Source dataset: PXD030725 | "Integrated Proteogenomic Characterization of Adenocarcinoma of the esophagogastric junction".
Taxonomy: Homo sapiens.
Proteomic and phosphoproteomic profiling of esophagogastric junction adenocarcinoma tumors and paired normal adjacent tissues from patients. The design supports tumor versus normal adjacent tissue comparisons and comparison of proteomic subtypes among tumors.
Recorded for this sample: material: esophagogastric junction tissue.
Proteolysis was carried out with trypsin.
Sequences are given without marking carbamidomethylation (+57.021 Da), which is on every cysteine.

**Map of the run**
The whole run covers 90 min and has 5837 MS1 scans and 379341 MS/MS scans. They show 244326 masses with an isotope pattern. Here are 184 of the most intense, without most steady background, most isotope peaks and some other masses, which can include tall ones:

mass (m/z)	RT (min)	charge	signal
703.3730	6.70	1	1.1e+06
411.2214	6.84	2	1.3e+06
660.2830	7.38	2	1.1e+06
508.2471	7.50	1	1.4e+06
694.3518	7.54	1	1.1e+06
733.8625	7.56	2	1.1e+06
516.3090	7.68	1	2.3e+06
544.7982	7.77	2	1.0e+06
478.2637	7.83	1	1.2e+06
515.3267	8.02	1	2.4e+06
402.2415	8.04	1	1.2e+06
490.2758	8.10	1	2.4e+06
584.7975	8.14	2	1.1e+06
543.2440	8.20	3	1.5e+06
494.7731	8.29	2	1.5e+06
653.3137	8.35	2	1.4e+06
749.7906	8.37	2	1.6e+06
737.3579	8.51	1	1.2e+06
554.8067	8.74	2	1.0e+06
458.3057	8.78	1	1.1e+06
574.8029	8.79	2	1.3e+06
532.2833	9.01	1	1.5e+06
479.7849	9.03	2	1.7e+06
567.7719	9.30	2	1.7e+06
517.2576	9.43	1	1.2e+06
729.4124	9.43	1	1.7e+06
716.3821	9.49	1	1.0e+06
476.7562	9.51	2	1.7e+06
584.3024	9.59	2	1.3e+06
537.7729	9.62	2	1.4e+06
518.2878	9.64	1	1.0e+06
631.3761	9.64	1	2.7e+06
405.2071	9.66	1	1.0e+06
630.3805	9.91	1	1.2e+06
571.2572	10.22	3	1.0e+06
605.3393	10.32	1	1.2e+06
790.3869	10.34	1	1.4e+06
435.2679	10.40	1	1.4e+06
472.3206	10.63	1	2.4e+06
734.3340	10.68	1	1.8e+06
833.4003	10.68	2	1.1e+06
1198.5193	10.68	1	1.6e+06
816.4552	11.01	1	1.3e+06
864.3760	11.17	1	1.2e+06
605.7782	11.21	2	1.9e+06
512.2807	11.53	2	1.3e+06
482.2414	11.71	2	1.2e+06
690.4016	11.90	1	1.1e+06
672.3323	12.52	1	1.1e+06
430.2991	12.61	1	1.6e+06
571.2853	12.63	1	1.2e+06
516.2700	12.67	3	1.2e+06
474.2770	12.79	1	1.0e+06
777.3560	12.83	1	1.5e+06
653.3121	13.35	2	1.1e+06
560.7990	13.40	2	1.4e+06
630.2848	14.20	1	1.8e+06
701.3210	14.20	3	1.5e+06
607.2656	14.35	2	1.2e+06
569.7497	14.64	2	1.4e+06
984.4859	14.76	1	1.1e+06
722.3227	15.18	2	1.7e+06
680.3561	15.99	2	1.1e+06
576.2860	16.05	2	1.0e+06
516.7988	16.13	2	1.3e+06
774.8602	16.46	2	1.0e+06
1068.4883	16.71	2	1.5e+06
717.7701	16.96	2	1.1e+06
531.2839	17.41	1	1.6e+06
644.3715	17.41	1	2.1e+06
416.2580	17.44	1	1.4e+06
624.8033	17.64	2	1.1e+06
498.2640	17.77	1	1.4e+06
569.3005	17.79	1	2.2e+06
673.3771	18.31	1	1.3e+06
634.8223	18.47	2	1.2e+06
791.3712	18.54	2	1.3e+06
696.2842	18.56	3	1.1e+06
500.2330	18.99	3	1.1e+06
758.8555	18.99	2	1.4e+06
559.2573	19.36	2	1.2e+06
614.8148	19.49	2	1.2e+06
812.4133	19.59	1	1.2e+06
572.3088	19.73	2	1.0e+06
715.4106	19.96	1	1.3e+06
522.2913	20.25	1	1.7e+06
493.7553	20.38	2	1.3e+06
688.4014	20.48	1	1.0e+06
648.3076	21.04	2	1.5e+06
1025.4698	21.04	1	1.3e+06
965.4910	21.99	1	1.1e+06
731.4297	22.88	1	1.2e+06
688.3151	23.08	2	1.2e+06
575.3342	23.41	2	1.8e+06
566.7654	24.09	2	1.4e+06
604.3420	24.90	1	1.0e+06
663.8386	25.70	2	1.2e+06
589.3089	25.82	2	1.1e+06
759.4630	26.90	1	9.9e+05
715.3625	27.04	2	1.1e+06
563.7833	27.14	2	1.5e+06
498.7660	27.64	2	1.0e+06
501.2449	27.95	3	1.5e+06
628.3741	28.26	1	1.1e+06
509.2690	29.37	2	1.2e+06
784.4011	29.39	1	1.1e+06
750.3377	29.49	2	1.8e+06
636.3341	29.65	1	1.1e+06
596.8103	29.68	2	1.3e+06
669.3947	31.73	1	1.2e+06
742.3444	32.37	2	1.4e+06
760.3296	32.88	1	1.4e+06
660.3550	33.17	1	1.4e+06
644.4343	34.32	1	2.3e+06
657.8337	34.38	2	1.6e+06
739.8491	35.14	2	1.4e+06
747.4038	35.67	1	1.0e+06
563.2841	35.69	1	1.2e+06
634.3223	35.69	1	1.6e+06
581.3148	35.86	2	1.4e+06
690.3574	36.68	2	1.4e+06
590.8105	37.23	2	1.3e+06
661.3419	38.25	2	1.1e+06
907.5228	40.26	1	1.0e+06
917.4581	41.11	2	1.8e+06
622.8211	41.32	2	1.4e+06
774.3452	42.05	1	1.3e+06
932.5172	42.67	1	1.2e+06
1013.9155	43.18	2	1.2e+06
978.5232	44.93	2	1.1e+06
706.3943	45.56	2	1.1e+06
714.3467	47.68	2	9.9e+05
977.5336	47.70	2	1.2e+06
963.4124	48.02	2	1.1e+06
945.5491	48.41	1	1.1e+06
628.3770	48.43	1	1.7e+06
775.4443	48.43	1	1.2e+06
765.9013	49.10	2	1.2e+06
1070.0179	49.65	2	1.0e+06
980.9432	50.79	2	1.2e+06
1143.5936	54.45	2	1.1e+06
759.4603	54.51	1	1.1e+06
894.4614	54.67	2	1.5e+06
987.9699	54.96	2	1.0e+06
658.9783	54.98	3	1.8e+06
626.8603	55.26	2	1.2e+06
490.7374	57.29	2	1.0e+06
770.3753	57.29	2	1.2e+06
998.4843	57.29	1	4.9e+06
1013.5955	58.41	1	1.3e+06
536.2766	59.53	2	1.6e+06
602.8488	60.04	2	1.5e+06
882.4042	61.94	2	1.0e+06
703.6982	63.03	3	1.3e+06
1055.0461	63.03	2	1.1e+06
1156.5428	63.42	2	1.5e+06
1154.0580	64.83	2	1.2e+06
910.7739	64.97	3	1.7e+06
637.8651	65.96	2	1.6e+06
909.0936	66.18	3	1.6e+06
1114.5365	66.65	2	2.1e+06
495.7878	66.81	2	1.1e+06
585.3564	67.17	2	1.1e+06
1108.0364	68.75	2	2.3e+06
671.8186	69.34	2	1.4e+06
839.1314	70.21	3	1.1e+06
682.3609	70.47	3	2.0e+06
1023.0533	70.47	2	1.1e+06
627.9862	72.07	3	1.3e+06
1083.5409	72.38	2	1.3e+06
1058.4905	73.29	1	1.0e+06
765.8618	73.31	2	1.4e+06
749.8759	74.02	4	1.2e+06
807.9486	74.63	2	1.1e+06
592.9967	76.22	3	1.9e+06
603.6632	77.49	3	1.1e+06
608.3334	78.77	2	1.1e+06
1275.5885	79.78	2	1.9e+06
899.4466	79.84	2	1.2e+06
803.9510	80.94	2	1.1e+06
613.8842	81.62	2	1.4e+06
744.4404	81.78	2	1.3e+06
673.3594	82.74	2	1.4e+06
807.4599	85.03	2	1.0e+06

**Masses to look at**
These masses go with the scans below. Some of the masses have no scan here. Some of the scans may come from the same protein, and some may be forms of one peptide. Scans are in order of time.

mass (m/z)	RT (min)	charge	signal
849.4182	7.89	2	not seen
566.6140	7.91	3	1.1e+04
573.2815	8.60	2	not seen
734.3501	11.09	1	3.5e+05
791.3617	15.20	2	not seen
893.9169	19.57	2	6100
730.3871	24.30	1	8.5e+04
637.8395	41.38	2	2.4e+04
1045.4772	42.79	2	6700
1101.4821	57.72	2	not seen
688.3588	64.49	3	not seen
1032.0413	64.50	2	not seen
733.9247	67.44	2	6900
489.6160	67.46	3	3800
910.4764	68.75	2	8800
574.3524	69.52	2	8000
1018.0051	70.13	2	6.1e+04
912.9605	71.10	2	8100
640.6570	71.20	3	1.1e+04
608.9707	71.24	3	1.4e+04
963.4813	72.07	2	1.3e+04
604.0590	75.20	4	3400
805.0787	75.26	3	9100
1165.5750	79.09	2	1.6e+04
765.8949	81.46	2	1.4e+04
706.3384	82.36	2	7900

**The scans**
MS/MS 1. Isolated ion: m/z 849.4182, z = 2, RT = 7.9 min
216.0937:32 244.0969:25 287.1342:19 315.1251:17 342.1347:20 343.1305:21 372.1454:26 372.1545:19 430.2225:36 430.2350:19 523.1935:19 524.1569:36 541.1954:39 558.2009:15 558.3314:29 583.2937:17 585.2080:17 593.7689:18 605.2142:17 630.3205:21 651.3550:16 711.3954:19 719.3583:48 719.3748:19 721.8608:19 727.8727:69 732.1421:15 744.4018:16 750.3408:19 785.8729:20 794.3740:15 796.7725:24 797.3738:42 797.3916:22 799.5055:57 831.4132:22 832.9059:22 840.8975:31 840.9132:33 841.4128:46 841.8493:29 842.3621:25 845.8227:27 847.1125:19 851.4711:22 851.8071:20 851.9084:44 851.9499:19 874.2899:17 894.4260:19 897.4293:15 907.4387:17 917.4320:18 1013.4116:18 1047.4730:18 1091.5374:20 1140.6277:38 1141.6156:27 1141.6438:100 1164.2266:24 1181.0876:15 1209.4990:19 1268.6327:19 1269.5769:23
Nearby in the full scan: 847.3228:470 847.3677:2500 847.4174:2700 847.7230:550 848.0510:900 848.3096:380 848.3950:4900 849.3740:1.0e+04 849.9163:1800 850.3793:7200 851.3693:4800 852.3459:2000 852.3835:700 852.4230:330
Fragment matches:
430.2350 → y4
558.3314 → y5 +K
799.5055 → y7 +LK
1140.6277 → y10 +PED
727.8727 → y13++ +QGE
244.0969 → b2 +NE
372.1545 → b3 +Q
1268.6327 → b11
719.3583 → y13-NH3++
541.1954 → b5-NH3
216.0937 → a2
840.9132 → parent-NH3++
342.1347 → int PED
841.4128 → parent-NH3++ M+1
Suggested sequence: NEQGEPEDLKKPEGK
P(correct): 90%
Not ruled out: -
From: E3 ubiquitin-protein ligase RNF213 (RNF213, Q63HN8)

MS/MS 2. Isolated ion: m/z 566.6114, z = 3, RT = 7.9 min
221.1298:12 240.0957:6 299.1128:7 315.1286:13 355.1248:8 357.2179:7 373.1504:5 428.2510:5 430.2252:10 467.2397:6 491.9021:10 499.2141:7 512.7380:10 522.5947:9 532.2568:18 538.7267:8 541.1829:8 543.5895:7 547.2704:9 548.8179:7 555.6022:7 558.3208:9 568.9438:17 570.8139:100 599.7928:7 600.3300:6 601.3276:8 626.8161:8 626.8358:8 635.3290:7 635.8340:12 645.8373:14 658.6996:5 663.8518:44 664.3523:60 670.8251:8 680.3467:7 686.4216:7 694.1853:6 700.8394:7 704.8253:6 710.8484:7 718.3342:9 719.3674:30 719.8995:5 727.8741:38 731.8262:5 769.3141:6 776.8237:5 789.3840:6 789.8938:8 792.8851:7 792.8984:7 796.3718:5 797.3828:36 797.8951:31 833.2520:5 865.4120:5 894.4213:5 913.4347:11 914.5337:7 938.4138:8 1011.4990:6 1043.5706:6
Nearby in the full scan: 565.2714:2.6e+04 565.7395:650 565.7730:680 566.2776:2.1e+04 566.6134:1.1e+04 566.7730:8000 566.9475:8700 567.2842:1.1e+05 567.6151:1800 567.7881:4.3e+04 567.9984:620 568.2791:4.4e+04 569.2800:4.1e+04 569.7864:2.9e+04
Same neutral mass as scan 1, in a different charge state and at about the same time. Recurring here: that scan's y4, y5 and y13++.
Fragment matches:
430.2252 → y4
558.3208 → y5 +K
686.4216 → y6 +K
914.5337 → y8 +DL
1043.5706 → y9 +E
570.8139 → y10++ +P
635.3290 → y11++ +E
663.8518 → y12++ +G
727.8741 → y13++ +Q
626.8161 → y11-NH3++
719.3674 → y13-NH3++
355.1248 → b3-NH3
541.1829 → b5-NH3
315.1286 → int EQG
664.3523 → y12++ M+1
Suggested sequence: NEQGEPEDLKKPEGK
P(correct): 99%
Not ruled out: -
From: E3 ubiquitin-protein ligase RNF213 (RNF213, Q63HN8)

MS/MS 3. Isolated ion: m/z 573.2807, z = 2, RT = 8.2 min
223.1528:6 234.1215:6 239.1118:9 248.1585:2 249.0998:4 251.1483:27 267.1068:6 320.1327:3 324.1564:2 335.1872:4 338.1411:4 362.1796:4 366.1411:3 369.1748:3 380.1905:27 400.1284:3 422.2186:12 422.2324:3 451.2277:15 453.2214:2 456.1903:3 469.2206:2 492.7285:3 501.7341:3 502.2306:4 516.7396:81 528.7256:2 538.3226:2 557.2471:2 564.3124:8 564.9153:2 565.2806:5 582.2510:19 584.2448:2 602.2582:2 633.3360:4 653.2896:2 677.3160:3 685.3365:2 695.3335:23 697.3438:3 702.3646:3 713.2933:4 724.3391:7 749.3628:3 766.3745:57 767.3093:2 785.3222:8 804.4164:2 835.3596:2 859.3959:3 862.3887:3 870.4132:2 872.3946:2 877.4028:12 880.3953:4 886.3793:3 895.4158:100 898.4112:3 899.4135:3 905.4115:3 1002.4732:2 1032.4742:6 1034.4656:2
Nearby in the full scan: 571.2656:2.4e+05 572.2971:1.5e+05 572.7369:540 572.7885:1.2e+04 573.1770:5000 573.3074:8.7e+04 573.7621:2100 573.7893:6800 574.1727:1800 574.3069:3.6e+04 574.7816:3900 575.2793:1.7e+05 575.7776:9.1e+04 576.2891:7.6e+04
Fragment matches:
248.1585 → y2 +TK
335.1872 → y3 +S
422.2186 → y4 +S
582.2510 → y5 +C
695.3335 → y6 +I
766.3745 → y7 +A
895.4158 → y8 +E
1032.4742 → y9 +H
516.7396 → y9++
251.1483 → b2 +LH
380.1905 → b3 +E
451.2277 → b4 +A
564.3124 → b5 +I
724.3391 → b6 +C
898.4112 → b8 +SS
677.3160 → y6-H2O
877.4028 → y8-H2O
362.1796 → b3-H2O
880.3953 → b8-H2O
223.1528 → a2
870.4132 → a8
239.1118 → int HE-CO
267.1068 → int HE
320.1327 → int HEA-H2O
338.1411 → int HEA
899.4135 → b8 M+1
Suggested sequence: LHEAICSSTK
P(correct): 99%
Not ruled out: -
From: E3 ubiquitin-protein ligase RNF213 (RNF213, Q63HN8)

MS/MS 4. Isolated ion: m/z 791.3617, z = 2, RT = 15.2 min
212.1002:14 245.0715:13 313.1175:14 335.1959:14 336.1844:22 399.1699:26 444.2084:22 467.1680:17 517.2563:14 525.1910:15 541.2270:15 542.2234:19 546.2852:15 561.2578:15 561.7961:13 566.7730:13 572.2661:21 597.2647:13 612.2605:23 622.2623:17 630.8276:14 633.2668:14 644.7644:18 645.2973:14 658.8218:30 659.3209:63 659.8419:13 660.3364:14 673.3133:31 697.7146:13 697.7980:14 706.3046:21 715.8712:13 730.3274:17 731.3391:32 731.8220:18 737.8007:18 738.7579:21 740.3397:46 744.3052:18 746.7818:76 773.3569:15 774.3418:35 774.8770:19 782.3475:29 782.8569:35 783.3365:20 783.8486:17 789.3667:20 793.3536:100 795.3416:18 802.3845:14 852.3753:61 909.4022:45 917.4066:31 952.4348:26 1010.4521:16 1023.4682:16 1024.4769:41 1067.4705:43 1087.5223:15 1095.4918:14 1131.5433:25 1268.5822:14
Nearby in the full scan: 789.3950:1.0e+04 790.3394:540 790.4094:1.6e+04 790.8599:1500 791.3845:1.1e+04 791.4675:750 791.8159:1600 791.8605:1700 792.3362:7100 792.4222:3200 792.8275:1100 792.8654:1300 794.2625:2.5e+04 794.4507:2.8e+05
Fragment matches:
852.3753 → y9
909.4022 → y10 +G
1010.4521 → y11 +T
1067.4705 → y12 +G
706.3046 → y15++ +SQE
572.2661 → b6
673.3133 → b7 +T
730.3274 → b8 +G
697.7980 → y15-NH3++
1095.4918 → b12-NH3
782.3475 → parent-H2O++
Suggested sequence: GLSQEGTGPPTSAGEGH
P(correct): 70%
Not ruled out: -
From: E3 ubiquitin-protein ligase RNF213 (RNF213, Q63HN8), if the peptide is right

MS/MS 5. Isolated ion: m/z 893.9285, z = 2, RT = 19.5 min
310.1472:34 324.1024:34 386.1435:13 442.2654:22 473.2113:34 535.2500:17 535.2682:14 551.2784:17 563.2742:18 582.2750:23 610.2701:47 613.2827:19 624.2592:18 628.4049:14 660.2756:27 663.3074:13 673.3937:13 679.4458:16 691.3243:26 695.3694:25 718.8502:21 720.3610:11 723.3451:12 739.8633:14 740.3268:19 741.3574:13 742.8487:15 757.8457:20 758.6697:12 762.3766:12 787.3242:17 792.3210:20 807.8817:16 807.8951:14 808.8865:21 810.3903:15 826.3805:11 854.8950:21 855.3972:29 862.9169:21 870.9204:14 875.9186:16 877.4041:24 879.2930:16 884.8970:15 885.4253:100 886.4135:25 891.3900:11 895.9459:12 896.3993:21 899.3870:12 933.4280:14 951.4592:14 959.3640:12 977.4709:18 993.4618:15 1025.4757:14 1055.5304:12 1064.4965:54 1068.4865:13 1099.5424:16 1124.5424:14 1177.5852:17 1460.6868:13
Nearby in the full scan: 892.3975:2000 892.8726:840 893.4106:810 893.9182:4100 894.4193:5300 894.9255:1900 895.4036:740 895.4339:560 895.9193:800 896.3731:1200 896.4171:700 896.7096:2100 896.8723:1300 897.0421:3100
Fragment matches:
535.2500 → y5
663.3074 → y6 +Q
762.3766 → y7 +V
977.4709 → y9 +SQ
1064.4965 → y10 +S
1177.5852 → y11 +L
807.8817 → y14++ +HYH
310.1472 → b3 +ATH
473.2113 → b4 +Y
610.2701 → b5 +H
723.3451 → b6 +L
810.3903 → b7 +S
1025.4757 → b9 +SQ
1124.5424 → b10 +V
691.3243 → b12++ +QE
1460.6868 → y13-NH3
582.2750 → a5
Suggested sequence: ATHYHLSSQVQEMAGK
P(correct): 99%
Not ruled out: -
From: E3 ubiquitin-protein ligase RNF213 (RNF213, Q63HN8)

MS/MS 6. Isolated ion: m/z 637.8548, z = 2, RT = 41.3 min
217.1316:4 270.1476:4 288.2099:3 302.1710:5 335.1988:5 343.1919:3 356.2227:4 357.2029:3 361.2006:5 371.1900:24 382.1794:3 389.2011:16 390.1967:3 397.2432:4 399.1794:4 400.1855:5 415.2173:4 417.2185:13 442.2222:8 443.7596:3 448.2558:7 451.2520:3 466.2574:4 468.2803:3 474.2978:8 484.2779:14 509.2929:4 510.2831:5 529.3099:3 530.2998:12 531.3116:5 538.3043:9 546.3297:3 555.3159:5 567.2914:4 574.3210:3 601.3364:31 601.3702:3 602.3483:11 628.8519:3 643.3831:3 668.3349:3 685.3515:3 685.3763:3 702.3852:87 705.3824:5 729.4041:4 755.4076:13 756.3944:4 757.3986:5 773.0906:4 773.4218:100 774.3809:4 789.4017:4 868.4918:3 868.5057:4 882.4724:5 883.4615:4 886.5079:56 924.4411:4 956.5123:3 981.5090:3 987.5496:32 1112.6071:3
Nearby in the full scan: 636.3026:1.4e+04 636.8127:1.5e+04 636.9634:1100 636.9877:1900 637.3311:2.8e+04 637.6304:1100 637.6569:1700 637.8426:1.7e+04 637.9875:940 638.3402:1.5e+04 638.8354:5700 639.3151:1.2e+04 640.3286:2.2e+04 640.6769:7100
Fragment matches:
417.2185 → y3 +NQR
530.2998 → y4 +I
601.3364 → y5 +A
702.3852 → y6 +T
773.4218 → y7 +A
886.5079 → y8 +L
443.7596 → y8++
987.5496 → y9 +T
389.2011 → b4
400.1855 → y3-NH3
685.3515 → y6-NH3
755.4076 → y7-H2O
756.3944 → y7-NH3
868.5057 → y8-H2O
270.1476 → b3-H2O
371.1900 → b4-H2O
484.2779 → b5-H2O
555.3159 → b6-H2O
628.8519 → parent-H2O++
302.1710 → int SLT
Suggested sequence: SSLTLATAINQR
P(correct): 99%
Not ruled out: -
From: E3 ubiquitin-protein ligase RNF213 (RNF213, Q63HN8)

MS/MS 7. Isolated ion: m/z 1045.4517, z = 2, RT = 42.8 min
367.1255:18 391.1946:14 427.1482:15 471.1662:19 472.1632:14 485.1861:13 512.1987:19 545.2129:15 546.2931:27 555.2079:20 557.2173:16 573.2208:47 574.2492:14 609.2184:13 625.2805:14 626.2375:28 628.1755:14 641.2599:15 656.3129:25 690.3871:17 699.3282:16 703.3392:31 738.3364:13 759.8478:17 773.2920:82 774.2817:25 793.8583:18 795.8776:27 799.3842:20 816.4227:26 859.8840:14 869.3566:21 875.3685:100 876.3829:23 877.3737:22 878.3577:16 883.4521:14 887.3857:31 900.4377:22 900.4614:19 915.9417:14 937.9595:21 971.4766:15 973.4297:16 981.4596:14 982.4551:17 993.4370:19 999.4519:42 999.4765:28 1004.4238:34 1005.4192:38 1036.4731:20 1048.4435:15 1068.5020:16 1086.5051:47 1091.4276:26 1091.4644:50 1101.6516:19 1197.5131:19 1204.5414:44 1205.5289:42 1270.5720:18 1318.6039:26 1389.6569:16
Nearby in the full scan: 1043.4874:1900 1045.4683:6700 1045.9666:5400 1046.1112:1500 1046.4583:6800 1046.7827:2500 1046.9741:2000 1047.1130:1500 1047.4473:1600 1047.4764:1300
Fragment matches:
391.1946 → y3 +SER
875.3685 → y7
1004.4238 → y8 +E
1091.4644 → y9 +S
1204.5414 → y10 +L
573.2208 → b5
773.2920 → b7 +AE
999.4519 → b9 +LL
1086.5051 → b10 +S
555.2079 → b5-H2O
626.2375 → b6-H2O
869.3566 → b8-NH3
981.4596 → b9-H2O
982.4551 → b9-NH3
1068.5020 → b10-H2O
1197.5131 → b11-H2O
971.4766 → a9
1036.4731 → parent-H2O++
1005.4192 → y8 M+1
Suggested sequence: EDQEAAELLSEPEEESER
P(correct): 90%
Not ruled out: -
From: E3 ubiquitin-protein ligase RNF213 (RNF213, Q63HN8)

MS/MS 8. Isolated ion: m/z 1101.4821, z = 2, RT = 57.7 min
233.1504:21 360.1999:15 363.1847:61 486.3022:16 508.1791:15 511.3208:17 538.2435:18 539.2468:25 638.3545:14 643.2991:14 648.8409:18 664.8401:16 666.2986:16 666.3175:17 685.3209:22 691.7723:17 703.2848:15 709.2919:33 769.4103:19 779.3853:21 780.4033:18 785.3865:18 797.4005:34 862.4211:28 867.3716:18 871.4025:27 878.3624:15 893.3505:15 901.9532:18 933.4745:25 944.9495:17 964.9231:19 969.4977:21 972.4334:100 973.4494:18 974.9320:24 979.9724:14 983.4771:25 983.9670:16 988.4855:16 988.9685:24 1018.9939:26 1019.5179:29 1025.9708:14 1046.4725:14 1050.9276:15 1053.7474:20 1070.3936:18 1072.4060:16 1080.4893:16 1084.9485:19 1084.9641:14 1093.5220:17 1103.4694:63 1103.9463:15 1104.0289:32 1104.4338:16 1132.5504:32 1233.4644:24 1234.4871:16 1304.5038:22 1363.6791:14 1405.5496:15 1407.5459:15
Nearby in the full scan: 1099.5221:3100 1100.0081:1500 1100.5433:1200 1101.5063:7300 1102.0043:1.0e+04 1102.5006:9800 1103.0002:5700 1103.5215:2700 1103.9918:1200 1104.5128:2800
Fragment matches:
363.1847 → y3 +DTK
709.2919 → y5 +CW
1070.3936 → y8 +CNS
1233.4644 → y9 +Y
1304.5038 → y10 +A
1405.5496 → y11 +T
703.2848 → y11++
867.3716 → y14++ +SQI
972.4334 → y16++ +PL
797.4005 → b7
969.4977 → b9 +TA
1132.5504 → b10 +Y
893.3505 → y7-NH3
538.2435 → b5-H2O
666.3175 → b6-H2O
779.3853 → b7-H2O
769.4103 → a7
Suggested sequence: EEPLSQITAYCNSCWDTK
P(correct): 90%
Not ruled out: -
From: E3 ubiquitin-protein ligase RNF213 (RNF213, Q63HN8)

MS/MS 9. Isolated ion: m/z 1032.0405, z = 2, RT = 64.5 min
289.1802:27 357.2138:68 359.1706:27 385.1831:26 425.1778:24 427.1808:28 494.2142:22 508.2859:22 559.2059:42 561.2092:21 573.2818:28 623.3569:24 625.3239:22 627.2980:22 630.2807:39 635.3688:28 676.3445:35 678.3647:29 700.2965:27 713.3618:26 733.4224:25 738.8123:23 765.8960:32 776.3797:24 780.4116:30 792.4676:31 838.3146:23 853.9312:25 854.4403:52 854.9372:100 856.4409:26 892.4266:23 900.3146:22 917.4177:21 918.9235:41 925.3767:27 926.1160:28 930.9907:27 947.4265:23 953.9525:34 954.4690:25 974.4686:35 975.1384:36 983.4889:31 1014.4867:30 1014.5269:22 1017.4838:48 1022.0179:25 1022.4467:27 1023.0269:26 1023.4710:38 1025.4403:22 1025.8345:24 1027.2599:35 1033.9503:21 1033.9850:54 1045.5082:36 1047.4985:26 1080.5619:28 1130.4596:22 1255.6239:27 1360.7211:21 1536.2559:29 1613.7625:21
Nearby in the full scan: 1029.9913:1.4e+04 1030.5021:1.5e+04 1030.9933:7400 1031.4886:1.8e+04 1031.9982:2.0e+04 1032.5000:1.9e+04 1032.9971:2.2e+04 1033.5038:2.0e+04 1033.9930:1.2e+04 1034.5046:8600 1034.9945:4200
Fragment matches:
733.4224 → y6
853.9312 → y15++
357.2138 → b3 +DKI
983.4889 → b9
1080.5619 → b10 +P
713.3618 → b13-H2O++
1023.0269 → parent-H2O++
Suggested sequence: DKIPEEALSPSYLTVCLK
P(correct): 60%
Not ruled out: -
From: E3 ubiquitin-protein ligase RNF213 (RNF213, Q63HN8), if the peptide is right

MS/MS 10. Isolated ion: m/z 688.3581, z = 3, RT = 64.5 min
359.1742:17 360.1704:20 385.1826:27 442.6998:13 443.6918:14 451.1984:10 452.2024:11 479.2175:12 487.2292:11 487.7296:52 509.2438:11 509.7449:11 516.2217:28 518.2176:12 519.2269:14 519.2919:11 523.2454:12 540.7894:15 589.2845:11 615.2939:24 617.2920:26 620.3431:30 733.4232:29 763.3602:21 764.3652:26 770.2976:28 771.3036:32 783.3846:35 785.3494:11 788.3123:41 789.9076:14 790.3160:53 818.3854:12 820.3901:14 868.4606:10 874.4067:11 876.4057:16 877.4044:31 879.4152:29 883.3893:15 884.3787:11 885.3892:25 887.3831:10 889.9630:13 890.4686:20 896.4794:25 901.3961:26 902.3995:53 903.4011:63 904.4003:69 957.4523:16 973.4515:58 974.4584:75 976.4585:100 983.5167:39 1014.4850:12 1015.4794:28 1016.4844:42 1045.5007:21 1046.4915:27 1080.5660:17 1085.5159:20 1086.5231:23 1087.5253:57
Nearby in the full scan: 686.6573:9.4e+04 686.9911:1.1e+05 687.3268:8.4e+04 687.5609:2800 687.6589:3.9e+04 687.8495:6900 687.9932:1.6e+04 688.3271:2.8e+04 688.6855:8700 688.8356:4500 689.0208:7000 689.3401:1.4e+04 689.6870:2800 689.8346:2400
Fragment matches:
519.2919 → y4
620.3431 → y5 +T
733.4232 → y6 +L
783.3846 → b7
896.4794 → b8 +L
983.5167 → b9 +S
1080.5660 → b10 +P
540.7894 → b10++
Suggested sequence: DKIPEEALSPSYLTVCLK
P(correct): 90%
Not ruled out: -
From: E3 ubiquitin-protein ligase RNF213 (RNF213, Q63HN8)

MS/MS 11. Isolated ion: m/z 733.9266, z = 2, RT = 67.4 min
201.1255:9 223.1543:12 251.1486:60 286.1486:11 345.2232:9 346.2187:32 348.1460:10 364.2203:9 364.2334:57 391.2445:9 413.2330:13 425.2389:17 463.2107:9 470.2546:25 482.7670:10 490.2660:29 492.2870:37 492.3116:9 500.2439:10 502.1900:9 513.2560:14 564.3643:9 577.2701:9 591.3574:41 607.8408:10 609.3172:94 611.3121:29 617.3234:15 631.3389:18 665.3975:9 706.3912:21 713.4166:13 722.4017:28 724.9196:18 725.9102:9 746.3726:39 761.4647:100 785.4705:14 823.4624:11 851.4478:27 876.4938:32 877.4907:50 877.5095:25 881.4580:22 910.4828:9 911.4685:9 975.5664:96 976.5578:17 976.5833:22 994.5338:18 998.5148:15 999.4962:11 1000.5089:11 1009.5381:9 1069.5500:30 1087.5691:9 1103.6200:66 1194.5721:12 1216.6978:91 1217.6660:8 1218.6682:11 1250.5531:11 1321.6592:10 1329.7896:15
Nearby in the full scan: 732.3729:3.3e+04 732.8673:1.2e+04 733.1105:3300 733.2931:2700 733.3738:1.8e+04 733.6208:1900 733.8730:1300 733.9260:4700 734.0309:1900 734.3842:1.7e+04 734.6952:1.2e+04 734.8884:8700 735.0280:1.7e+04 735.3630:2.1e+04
Fragment matches:
345.2232 → y3 +AVR
761.4647 → y7
876.4938 → y8 +D
975.5664 → y9 +V
1103.6200 → y10 +Q
1216.6978 → y11 +I
1329.7896 → y12 +L
665.3975 → y12++
251.1486 → b2 +HL
364.2334 → b3 +I
492.2870 → b4 +Q
591.3574 → b5 +V
706.3912 → b6 +D
910.4828 → b8 +FG
1009.5381 → b9 +V
346.2187 → b3-H2O
223.1543 → a2
724.9196 → parent-H2O++
Suggested sequence: HLIQVDFGVLAVR
P(correct): 99%
Not ruled out: -
From: E3 ubiquitin-protein ligase RNF213 (RNF213, Q63HN8)

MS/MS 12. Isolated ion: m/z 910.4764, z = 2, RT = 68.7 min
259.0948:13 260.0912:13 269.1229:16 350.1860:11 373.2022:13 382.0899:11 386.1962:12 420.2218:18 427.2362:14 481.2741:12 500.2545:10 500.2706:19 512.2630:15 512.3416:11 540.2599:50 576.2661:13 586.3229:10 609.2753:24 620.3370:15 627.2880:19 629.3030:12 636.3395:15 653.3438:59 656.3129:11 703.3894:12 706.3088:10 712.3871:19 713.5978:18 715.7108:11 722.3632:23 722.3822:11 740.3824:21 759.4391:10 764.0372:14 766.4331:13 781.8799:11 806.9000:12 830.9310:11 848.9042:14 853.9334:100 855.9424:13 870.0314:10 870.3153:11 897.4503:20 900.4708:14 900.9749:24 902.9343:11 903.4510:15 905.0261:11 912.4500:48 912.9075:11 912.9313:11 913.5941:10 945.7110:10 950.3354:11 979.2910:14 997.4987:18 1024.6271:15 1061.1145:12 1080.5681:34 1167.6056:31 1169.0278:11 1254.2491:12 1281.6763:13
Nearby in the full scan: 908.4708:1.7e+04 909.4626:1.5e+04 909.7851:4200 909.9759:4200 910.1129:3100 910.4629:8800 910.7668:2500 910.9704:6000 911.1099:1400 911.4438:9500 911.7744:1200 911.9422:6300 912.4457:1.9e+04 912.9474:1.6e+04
Fragment matches:
420.2218 → y3 +CLK
620.3370 → y5 +TV
1080.5681 → y9
1167.6056 → y10 +S
853.9334 → y15++
540.2599 → b5
653.3438 → b6 +L
740.3824 → b7 +S
722.3632 → b7-H2O
512.2630 → a5
Suggested sequence: IPEEALSPSYLTVCLK
P(correct): 90%
Not ruled out: -
From: E3 ubiquitin-protein ligase RNF213 (RNF213, Q63HN8)

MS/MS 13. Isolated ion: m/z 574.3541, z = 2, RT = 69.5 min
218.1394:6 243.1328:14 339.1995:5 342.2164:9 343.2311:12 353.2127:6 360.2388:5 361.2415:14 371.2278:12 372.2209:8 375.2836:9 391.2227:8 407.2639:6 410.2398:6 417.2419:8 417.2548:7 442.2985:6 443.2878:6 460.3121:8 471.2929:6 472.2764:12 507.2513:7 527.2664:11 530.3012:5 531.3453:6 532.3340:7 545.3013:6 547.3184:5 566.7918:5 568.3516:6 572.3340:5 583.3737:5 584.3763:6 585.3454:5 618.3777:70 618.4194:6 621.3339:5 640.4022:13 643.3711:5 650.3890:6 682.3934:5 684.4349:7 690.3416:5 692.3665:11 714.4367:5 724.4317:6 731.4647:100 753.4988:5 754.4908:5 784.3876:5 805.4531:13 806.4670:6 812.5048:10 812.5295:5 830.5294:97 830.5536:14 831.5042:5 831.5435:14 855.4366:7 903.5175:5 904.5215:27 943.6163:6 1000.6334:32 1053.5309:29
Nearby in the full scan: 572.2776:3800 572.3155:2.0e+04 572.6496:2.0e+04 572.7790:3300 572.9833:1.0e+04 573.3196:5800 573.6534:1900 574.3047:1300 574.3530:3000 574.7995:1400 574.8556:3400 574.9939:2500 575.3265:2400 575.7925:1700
Fragment matches:
361.2415 → y3 +ITK
460.3121 → y4 +V
531.3453 → y5 +A
618.3777 → y6 +S
731.4647 → y7 +L
830.5294 → y8 +V
943.6163 → y9 +I
1000.6334 → y10 +G
417.2548 → b4
343.2311 → y3-H2O
442.2985 → y4-H2O
443.2878 → y4-NH3
714.4367 → y7-NH3
812.5295 → y8-H2O
371.2278 → int VLSA
Suggested sequence: FGIVLSAVITK
P(correct): 99%
Not ruled out: -
From: E3 ubiquitin-protein ligase RNF213 (RNF213, Q63HN8)

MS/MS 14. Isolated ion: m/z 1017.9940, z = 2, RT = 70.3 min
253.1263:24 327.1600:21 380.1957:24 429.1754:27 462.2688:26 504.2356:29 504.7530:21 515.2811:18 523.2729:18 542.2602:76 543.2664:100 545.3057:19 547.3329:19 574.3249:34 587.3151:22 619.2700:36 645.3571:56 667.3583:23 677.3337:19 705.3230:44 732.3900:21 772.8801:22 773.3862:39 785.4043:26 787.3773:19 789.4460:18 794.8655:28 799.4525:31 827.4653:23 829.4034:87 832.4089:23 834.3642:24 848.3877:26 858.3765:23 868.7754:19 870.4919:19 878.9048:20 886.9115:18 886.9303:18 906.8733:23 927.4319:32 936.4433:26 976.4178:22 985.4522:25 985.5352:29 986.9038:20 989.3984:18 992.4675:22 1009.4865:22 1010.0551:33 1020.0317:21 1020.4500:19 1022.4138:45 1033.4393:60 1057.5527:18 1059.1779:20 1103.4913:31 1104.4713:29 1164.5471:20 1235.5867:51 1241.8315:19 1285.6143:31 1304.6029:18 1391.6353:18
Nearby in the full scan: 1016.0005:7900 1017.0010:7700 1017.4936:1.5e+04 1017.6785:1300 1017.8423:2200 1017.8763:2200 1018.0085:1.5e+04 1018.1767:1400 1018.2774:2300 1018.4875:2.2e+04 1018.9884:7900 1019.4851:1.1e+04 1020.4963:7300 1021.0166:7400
Fragment matches:
504.2356 → y4
1103.4913 → y10
574.3249 → b5
645.3571 → b6 +A
732.3900 → b7 +S
827.4653 → b8-H2O
985.5352 → b10-H2O
1009.4865 → parent-NH3++
Suggested sequence: VFVDLASISAGENDIDVDR
P(correct): 90%
Not ruled out: -
From: E3 ubiquitin-protein ligase RNF213 (RNF213, Q63HN8)

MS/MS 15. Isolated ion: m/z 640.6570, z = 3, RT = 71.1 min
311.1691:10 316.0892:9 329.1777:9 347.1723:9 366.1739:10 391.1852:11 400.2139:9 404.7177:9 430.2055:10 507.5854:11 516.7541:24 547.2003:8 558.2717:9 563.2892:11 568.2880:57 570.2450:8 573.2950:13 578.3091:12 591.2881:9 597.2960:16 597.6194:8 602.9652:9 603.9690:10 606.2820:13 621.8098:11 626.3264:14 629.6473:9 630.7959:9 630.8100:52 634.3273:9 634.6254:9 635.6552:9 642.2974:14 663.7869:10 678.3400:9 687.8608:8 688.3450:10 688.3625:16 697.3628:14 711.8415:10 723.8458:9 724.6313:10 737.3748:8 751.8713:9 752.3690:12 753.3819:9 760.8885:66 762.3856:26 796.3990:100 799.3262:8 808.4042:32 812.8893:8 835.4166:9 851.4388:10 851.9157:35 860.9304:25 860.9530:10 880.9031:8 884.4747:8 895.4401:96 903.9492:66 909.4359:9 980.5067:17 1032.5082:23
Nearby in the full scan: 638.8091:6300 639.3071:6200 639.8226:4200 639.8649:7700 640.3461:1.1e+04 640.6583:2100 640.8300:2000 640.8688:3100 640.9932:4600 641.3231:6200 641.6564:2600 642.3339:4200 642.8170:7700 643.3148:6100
Fragment matches:
737.3748 → y6
808.4042 → y7 +A
404.7177 → y7++
895.4401 → y8 +S
1032.5082 → y9 +H
516.7541 → y9++
573.2950 → y10++ +L
630.8100 → y11++ +D
760.8885 → y13++ +FI
796.3990 → y14++ +A
903.9492 → y16++ +SQ
602.9652 → y16+++
329.1777 → b3 +LSQ
400.2139 → b4 +A
621.8098 → y11-H2O++
678.3400 → y12-H2O++
751.8713 → y13-H2O++
752.3690 → y13-NH3++
851.4388 → y15-H2O++
851.9157 → y15-NH3++
311.1691 → b3-H2O
347.1723 → int QAF
366.1739 → int DLH
Suggested sequence: LSQAFIDLHSAGNMLFR
P(correct): 99%
Not ruled out: -
From: E3 ubiquitin-protein ligase RNF213 (RNF213, Q63HN8)

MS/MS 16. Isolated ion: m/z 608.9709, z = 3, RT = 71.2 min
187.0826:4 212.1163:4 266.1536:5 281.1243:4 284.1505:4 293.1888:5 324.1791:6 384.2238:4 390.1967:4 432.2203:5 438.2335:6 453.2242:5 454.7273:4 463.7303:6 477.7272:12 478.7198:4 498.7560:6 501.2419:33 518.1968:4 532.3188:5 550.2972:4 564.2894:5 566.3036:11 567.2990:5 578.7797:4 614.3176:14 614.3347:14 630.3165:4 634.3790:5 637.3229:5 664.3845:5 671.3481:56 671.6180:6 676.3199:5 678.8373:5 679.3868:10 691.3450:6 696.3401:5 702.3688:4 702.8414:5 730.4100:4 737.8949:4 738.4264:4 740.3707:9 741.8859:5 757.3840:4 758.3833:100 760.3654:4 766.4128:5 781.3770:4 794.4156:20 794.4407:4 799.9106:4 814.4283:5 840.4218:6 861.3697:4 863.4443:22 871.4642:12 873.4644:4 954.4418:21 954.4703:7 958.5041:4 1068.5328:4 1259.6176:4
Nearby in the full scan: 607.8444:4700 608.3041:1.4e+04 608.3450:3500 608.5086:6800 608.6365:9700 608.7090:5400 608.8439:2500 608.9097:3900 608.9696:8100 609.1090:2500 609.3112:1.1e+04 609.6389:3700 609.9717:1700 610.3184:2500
Fragment matches:
501.2419 → y3 +YYR
614.3347 → y4 +I
671.3481 → y5 +G
758.3833 → y6 +S
871.4642 → y7 +L
1259.6176 → y10 +LDC
630.3165 → y10++
453.2242 → b4
566.3036 → b5 +I
679.3868 → b6 +L
794.4156 → b7 +D
954.4418 → b8 +C
477.7272 → b8++
740.3707 → y6-H2O
532.3188 → int PAHIL
Suggested sequence: FPAHILDCLSGIYYR
P(correct): 99%
Not ruled out: -
From: E3 ubiquitin-protein ligase RNF213 (RNF213, Q63HN8)

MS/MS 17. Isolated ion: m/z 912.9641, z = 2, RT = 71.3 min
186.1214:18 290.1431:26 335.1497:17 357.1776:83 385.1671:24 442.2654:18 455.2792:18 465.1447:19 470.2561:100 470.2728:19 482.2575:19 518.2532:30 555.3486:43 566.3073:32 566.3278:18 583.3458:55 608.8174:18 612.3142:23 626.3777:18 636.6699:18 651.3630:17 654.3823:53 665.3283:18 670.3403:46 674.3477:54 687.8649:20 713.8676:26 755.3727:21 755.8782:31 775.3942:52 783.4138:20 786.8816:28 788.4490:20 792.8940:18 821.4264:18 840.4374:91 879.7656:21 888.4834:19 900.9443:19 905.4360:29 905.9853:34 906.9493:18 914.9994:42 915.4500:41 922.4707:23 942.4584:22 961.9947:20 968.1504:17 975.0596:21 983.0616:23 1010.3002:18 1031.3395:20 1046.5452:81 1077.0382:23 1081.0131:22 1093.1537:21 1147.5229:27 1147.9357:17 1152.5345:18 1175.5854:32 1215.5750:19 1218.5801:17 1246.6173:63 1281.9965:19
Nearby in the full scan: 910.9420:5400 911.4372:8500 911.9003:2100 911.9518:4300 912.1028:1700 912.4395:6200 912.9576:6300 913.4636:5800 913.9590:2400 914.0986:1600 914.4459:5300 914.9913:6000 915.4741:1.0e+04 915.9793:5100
Fragment matches:
755.3727 → y12++
566.3073 → b5
755.8782 → y12++ M+1
Suggested sequence: FPAHILDCLSGIYYR
P(correct): 60%
Not ruled out: -
From: E3 ubiquitin-protein ligase RNF213 (RNF213, Q63HN8), if the peptide is right

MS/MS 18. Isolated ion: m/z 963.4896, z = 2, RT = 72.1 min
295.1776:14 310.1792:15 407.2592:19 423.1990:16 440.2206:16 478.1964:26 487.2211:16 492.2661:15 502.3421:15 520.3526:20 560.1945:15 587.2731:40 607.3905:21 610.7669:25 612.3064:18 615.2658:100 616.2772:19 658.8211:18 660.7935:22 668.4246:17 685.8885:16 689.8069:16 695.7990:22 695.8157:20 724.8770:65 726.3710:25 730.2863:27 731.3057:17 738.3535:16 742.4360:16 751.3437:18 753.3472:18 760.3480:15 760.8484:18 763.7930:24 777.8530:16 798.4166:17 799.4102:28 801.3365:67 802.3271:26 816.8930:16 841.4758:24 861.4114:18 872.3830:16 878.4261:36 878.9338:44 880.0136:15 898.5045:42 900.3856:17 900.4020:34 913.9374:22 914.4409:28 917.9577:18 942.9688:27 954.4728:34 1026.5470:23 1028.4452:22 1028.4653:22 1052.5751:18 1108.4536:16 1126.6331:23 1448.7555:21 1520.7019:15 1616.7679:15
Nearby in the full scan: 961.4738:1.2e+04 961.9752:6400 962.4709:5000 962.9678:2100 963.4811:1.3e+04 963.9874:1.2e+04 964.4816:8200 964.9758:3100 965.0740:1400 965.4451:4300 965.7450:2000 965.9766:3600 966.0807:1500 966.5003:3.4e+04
Fragment matches:
407.2592 → y3 +LFK
520.3526 → y4 +L
607.3905 → y5 +S
841.4758 → y7 +YA
898.5045 → y8 +G
1026.5470 → y9 +Q
1448.7555 → y13
724.8770 → y13++
798.4166 → y14++ +F
878.4261 → y15++ +C
913.9374 → y16++ +A
615.2658 → b5
730.2863 → b6 +D
801.3365 → b7 +A
900.4020 → b8 +V
1028.4653 → b9 +Q
760.3480 → b14++
816.8930 → b15++ +L
751.3437 → b14-H2O++
587.2731 → a5
954.4728 → parent-H2O++
423.1990 → int HDAV
560.1945 → int CFHD
760.8484 → b14++ M+1
878.9338 → y15++ M+1
914.4409 → y16++ M+1
Suggested sequence: VACFHDAVQGYASLLFK
P(correct): 99%
Not ruled out: -
From: E3 ubiquitin-protein ligase RNF213 (RNF213, Q63HN8)

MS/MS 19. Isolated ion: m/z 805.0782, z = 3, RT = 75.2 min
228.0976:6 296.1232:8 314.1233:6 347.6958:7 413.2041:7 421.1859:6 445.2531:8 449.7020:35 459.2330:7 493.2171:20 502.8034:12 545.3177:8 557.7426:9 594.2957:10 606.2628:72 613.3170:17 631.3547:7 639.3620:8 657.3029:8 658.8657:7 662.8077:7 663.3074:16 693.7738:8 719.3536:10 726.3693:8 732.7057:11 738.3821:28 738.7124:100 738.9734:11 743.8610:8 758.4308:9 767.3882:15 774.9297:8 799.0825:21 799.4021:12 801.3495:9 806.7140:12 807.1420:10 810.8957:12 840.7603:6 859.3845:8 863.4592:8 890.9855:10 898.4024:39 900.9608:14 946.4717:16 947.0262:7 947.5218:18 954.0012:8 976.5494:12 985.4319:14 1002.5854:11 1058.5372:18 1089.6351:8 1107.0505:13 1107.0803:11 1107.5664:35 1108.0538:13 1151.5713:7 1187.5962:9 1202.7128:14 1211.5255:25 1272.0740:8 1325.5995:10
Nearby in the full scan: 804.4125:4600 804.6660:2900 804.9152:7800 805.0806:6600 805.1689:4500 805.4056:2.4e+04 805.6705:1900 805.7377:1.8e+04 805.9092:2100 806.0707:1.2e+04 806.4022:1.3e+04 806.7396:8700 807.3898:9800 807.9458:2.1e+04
Fragment matches:
657.3029 → y5
801.3495 → y7 +GS
898.4024 → y8 +P
449.7020 → y8++
985.4319 → y9 +S
493.2171 → y9++
557.7426 → y10++ +E
1211.5255 → y11 +P
606.2628 → y11++
662.8077 → y12++ +L
719.3536 → y13++ +I
900.9608 → y16++ +LHL
1058.5372 → y19++ +DTV
1107.0505 → y20++ +P
738.3821 → y20+++
413.2041 → b4
613.3170 → b6 +TV
863.4592 → b8 +LH
976.5494 → b9 +L
1089.6351 → b10 +I
545.3177 → b10++
1202.7128 → b11 +L
758.4308 → b14++ +PES
947.5218 → b18++
767.3882 → y14-NH3++
799.0825 → parent-H2O+++
799.4021 → parent-NH3+++
Suggested sequence: ISPDTVLHLILPESPGSHEESR
P(correct): 99%
Not ruled out: -
From: E3 ubiquitin-protein ligase RNF213 (RNF213, Q63HN8)

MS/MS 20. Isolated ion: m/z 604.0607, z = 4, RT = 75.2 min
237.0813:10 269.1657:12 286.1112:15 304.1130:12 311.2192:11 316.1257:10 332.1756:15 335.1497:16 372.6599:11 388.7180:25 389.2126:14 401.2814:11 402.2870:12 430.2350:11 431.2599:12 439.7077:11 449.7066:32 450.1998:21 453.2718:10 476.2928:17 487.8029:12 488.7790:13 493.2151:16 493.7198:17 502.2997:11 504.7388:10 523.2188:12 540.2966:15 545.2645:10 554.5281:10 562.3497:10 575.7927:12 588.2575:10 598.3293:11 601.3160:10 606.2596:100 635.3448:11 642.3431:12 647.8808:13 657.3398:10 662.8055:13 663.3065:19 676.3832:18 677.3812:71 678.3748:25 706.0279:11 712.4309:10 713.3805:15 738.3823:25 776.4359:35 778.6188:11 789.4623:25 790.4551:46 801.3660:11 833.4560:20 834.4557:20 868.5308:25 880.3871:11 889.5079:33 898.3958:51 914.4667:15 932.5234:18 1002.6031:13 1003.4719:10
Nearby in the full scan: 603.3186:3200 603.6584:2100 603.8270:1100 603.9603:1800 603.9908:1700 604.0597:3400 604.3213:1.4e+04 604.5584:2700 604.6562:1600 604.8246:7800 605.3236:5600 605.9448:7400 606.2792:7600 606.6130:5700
Same neutral mass as scan 19, in a different charge state and at about the same time. Shared peaks include scan 19's y8, y8++, y9++, y11++, y12++ and y20+++.
Fragment matches:
372.6599 → y6++
898.3958 → y8 +PG
449.7066 → y8++
493.2151 → y9++ +S
606.2596 → y11++ +PE
662.8055 → y12++ +L
706.0279 → y19+++
738.3823 → y20+++ +P
575.7927 → y21++++ +S
488.7790 → b9++
880.3871 → y8-H2O
493.7198 → y9++ M+1
663.3065 → y12++ M+1
Suggested sequence: ISPDTVLHLILPESPGSHEESR
P(correct): 90%
Not ruled out: -
From: E3 ubiquitin-protein ligase RNF213 (RNF213, Q63HN8)

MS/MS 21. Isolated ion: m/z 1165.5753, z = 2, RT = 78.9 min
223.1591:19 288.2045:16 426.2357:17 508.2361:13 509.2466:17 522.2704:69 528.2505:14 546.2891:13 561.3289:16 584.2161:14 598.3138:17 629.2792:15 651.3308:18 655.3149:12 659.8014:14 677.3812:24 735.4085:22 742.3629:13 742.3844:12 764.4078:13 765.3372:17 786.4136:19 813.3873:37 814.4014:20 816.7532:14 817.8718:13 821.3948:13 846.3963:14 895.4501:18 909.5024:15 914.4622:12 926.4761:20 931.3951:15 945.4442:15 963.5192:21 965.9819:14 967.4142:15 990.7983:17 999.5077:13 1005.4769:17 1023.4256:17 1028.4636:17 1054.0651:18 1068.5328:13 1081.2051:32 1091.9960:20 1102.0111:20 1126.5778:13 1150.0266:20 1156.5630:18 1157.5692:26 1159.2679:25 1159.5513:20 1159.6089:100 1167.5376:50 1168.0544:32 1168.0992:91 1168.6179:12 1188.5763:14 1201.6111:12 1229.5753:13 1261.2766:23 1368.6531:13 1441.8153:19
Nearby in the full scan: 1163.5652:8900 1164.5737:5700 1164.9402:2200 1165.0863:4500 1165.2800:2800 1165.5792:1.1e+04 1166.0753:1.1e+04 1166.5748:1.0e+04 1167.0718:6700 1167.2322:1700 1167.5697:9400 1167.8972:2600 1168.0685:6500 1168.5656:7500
Fragment matches:
522.2704 → y4
813.3873 → y6 +YQ
926.4761 → y7 +L
735.4085 → b6
963.5192 → b8 +EV
1126.5778 → b9 +Y
223.1591 → a2
1156.5630 → parent-H2O++
Suggested sequence: HILELEEVYDYLYQPSYR
P(correct): 90%
Not ruled out: -
From: E3 ubiquitin-protein ligase RNF213 (RNF213, Q63HN8)

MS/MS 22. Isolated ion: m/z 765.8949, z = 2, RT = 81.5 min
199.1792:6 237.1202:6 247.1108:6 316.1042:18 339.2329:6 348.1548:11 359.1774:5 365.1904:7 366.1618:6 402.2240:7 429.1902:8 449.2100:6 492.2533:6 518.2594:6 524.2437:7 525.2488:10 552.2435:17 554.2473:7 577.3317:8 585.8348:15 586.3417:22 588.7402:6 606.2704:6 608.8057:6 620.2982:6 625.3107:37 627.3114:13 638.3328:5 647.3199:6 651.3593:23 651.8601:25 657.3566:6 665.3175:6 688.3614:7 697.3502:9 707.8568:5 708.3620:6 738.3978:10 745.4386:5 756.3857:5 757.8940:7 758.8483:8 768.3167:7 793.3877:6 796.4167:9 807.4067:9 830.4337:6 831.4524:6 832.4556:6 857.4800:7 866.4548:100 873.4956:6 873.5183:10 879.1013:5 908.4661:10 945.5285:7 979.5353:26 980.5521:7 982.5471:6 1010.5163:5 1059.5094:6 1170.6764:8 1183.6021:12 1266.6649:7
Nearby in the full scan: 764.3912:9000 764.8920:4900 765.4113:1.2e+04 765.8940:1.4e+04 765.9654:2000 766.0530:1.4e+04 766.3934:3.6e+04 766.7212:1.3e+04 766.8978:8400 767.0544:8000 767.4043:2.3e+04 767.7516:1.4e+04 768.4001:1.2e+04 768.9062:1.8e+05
Fragment matches:
316.1042 → y2 +HC
429.1902 → y3 +L
625.3107 → y5 +PV
738.3978 → y6 +L
866.4548 → y8 +GA
979.5353 → y9 +L
1266.6649 → y11 +TW
366.1618 → b3 +TYT
552.2435 → b4 +W
665.3175 → b5 +L
793.3877 → b7 +GA
247.1108 → b2-H2O
348.1548 → b3-H2O
647.3199 → b5-H2O
237.1202 → a2
Suggested sequence: TYTWLGALPVLHC
P(correct): 99%
Not ruled out: -
From: E3 ubiquitin-protein ligase RNF213 (RNF213, Q63HN8)

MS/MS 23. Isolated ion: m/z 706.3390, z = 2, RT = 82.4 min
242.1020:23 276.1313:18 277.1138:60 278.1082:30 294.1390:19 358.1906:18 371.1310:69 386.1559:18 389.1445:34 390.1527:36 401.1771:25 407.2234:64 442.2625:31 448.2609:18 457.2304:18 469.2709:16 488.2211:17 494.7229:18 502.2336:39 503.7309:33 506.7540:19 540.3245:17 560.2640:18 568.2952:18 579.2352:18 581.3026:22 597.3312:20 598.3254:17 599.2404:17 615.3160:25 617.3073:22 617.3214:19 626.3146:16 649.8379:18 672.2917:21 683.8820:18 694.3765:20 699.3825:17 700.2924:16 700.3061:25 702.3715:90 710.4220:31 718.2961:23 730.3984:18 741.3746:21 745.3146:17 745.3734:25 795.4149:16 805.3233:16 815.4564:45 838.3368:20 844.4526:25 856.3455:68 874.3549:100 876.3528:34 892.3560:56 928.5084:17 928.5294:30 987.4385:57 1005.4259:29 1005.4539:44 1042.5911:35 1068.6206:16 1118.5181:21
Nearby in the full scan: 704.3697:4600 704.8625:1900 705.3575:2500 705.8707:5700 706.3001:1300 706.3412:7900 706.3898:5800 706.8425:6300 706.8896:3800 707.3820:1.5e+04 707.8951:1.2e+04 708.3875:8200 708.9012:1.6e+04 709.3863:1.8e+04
Fragment matches:
294.1390 → y2 +QF
407.2234 → y3 +L
694.3765 → y6 +SSL
795.4149 → y7 +T
389.1445 → b3 +EQM
502.2336 → b4 +L
718.2961 → b6 +DT
805.3233 → b7 +S
892.3560 → b8 +S
1005.4539 → b9 +L
1118.5181 → b10 +L
276.1313 → y2-H2O
277.1138 → y2-NH3
371.1310 → b3-H2O
599.2404 → b5-H2O
700.2924 → b6-H2O
874.3549 → b8-H2O
987.4385 → b9-H2O
442.2625 → int SLLQ
Suggested sequence: EQMLDTSSLLQF
P(correct): 99%
Not ruled out: -
From: E3 ubiquitin-protein ligase RNF213 (RNF213, Q63HN8)

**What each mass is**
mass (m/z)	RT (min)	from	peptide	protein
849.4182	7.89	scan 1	NEQGEPEDLKKPEGK	RNF213
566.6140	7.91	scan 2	NEQGEPEDLKKPEGK	RNF213
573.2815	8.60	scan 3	LHEAICSSTK	RNF213
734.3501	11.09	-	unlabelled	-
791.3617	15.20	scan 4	GLSQEGTGPPTSAGEGH (uncertain)	RNF213, if the peptide is right
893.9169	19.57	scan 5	ATHYHLSSQVQEMAGK	RNF213
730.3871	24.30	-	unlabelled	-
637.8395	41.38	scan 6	SSLTLATAINQR	RNF213
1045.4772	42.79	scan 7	EDQEAAELLSEPEEESER	RNF213
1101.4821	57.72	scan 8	EEPLSQITAYCNSCWDTK	RNF213
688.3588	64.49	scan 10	DKIPEEALSPSYLTVCLK	RNF213
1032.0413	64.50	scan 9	DKIPEEALSPSYLTVCLK (uncertain)	RNF213, if the peptide is right
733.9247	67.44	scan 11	HLIQVDFGVLAVR	RNF213
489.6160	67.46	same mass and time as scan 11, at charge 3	HLIQVDFGVLAVR	RNF213
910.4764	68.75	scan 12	IPEEALSPSYLTVCLK	RNF213
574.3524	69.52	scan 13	FGIVLSAVITK	RNF213
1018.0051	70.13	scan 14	VFVDLASISAGENDIDVDR	RNF213
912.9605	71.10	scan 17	FPAHILDCLSGIYYR (uncertain)	RNF213, if the peptide is right
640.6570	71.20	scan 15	LSQAFIDLHSAGNMLFR	RNF213
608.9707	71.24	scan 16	FPAHILDCLSGIYYR	RNF213
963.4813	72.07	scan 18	VACFHDAVQGYASLLFK	RNF213
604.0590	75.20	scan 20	ISPDTVLHLILPESPGSHEESR	RNF213
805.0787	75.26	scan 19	ISPDTVLHLILPESPGSHEESR	RNF213
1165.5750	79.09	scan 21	HILELEEVYDYLYQPSYR	RNF213
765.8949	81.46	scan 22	TYTWLGALPVLHC	RNF213
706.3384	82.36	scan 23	EQMLDTSSLLQF	RNF213

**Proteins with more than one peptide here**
- Scans 1, 2, 3, 5, 6, 7, 8, 10, 11, 12, 13, 14, 15, 16, 18, 19, 20, 21, 22 and 23: 18 peptides of E3 ubiquitin-protein ligase RNF213 (RNF213, Q63HN8). These scans cover residues 331-345, 688-700, 732-743, 784-798, 833-860, 968-985, 1025-1035, 1169-1181, 1208-1223, 1249-1284, 1443-1478, 1532-1543, 1557-1578 and 1619-1635 of its 5207 residues. Scans 4, 9 and 17 may belong here too.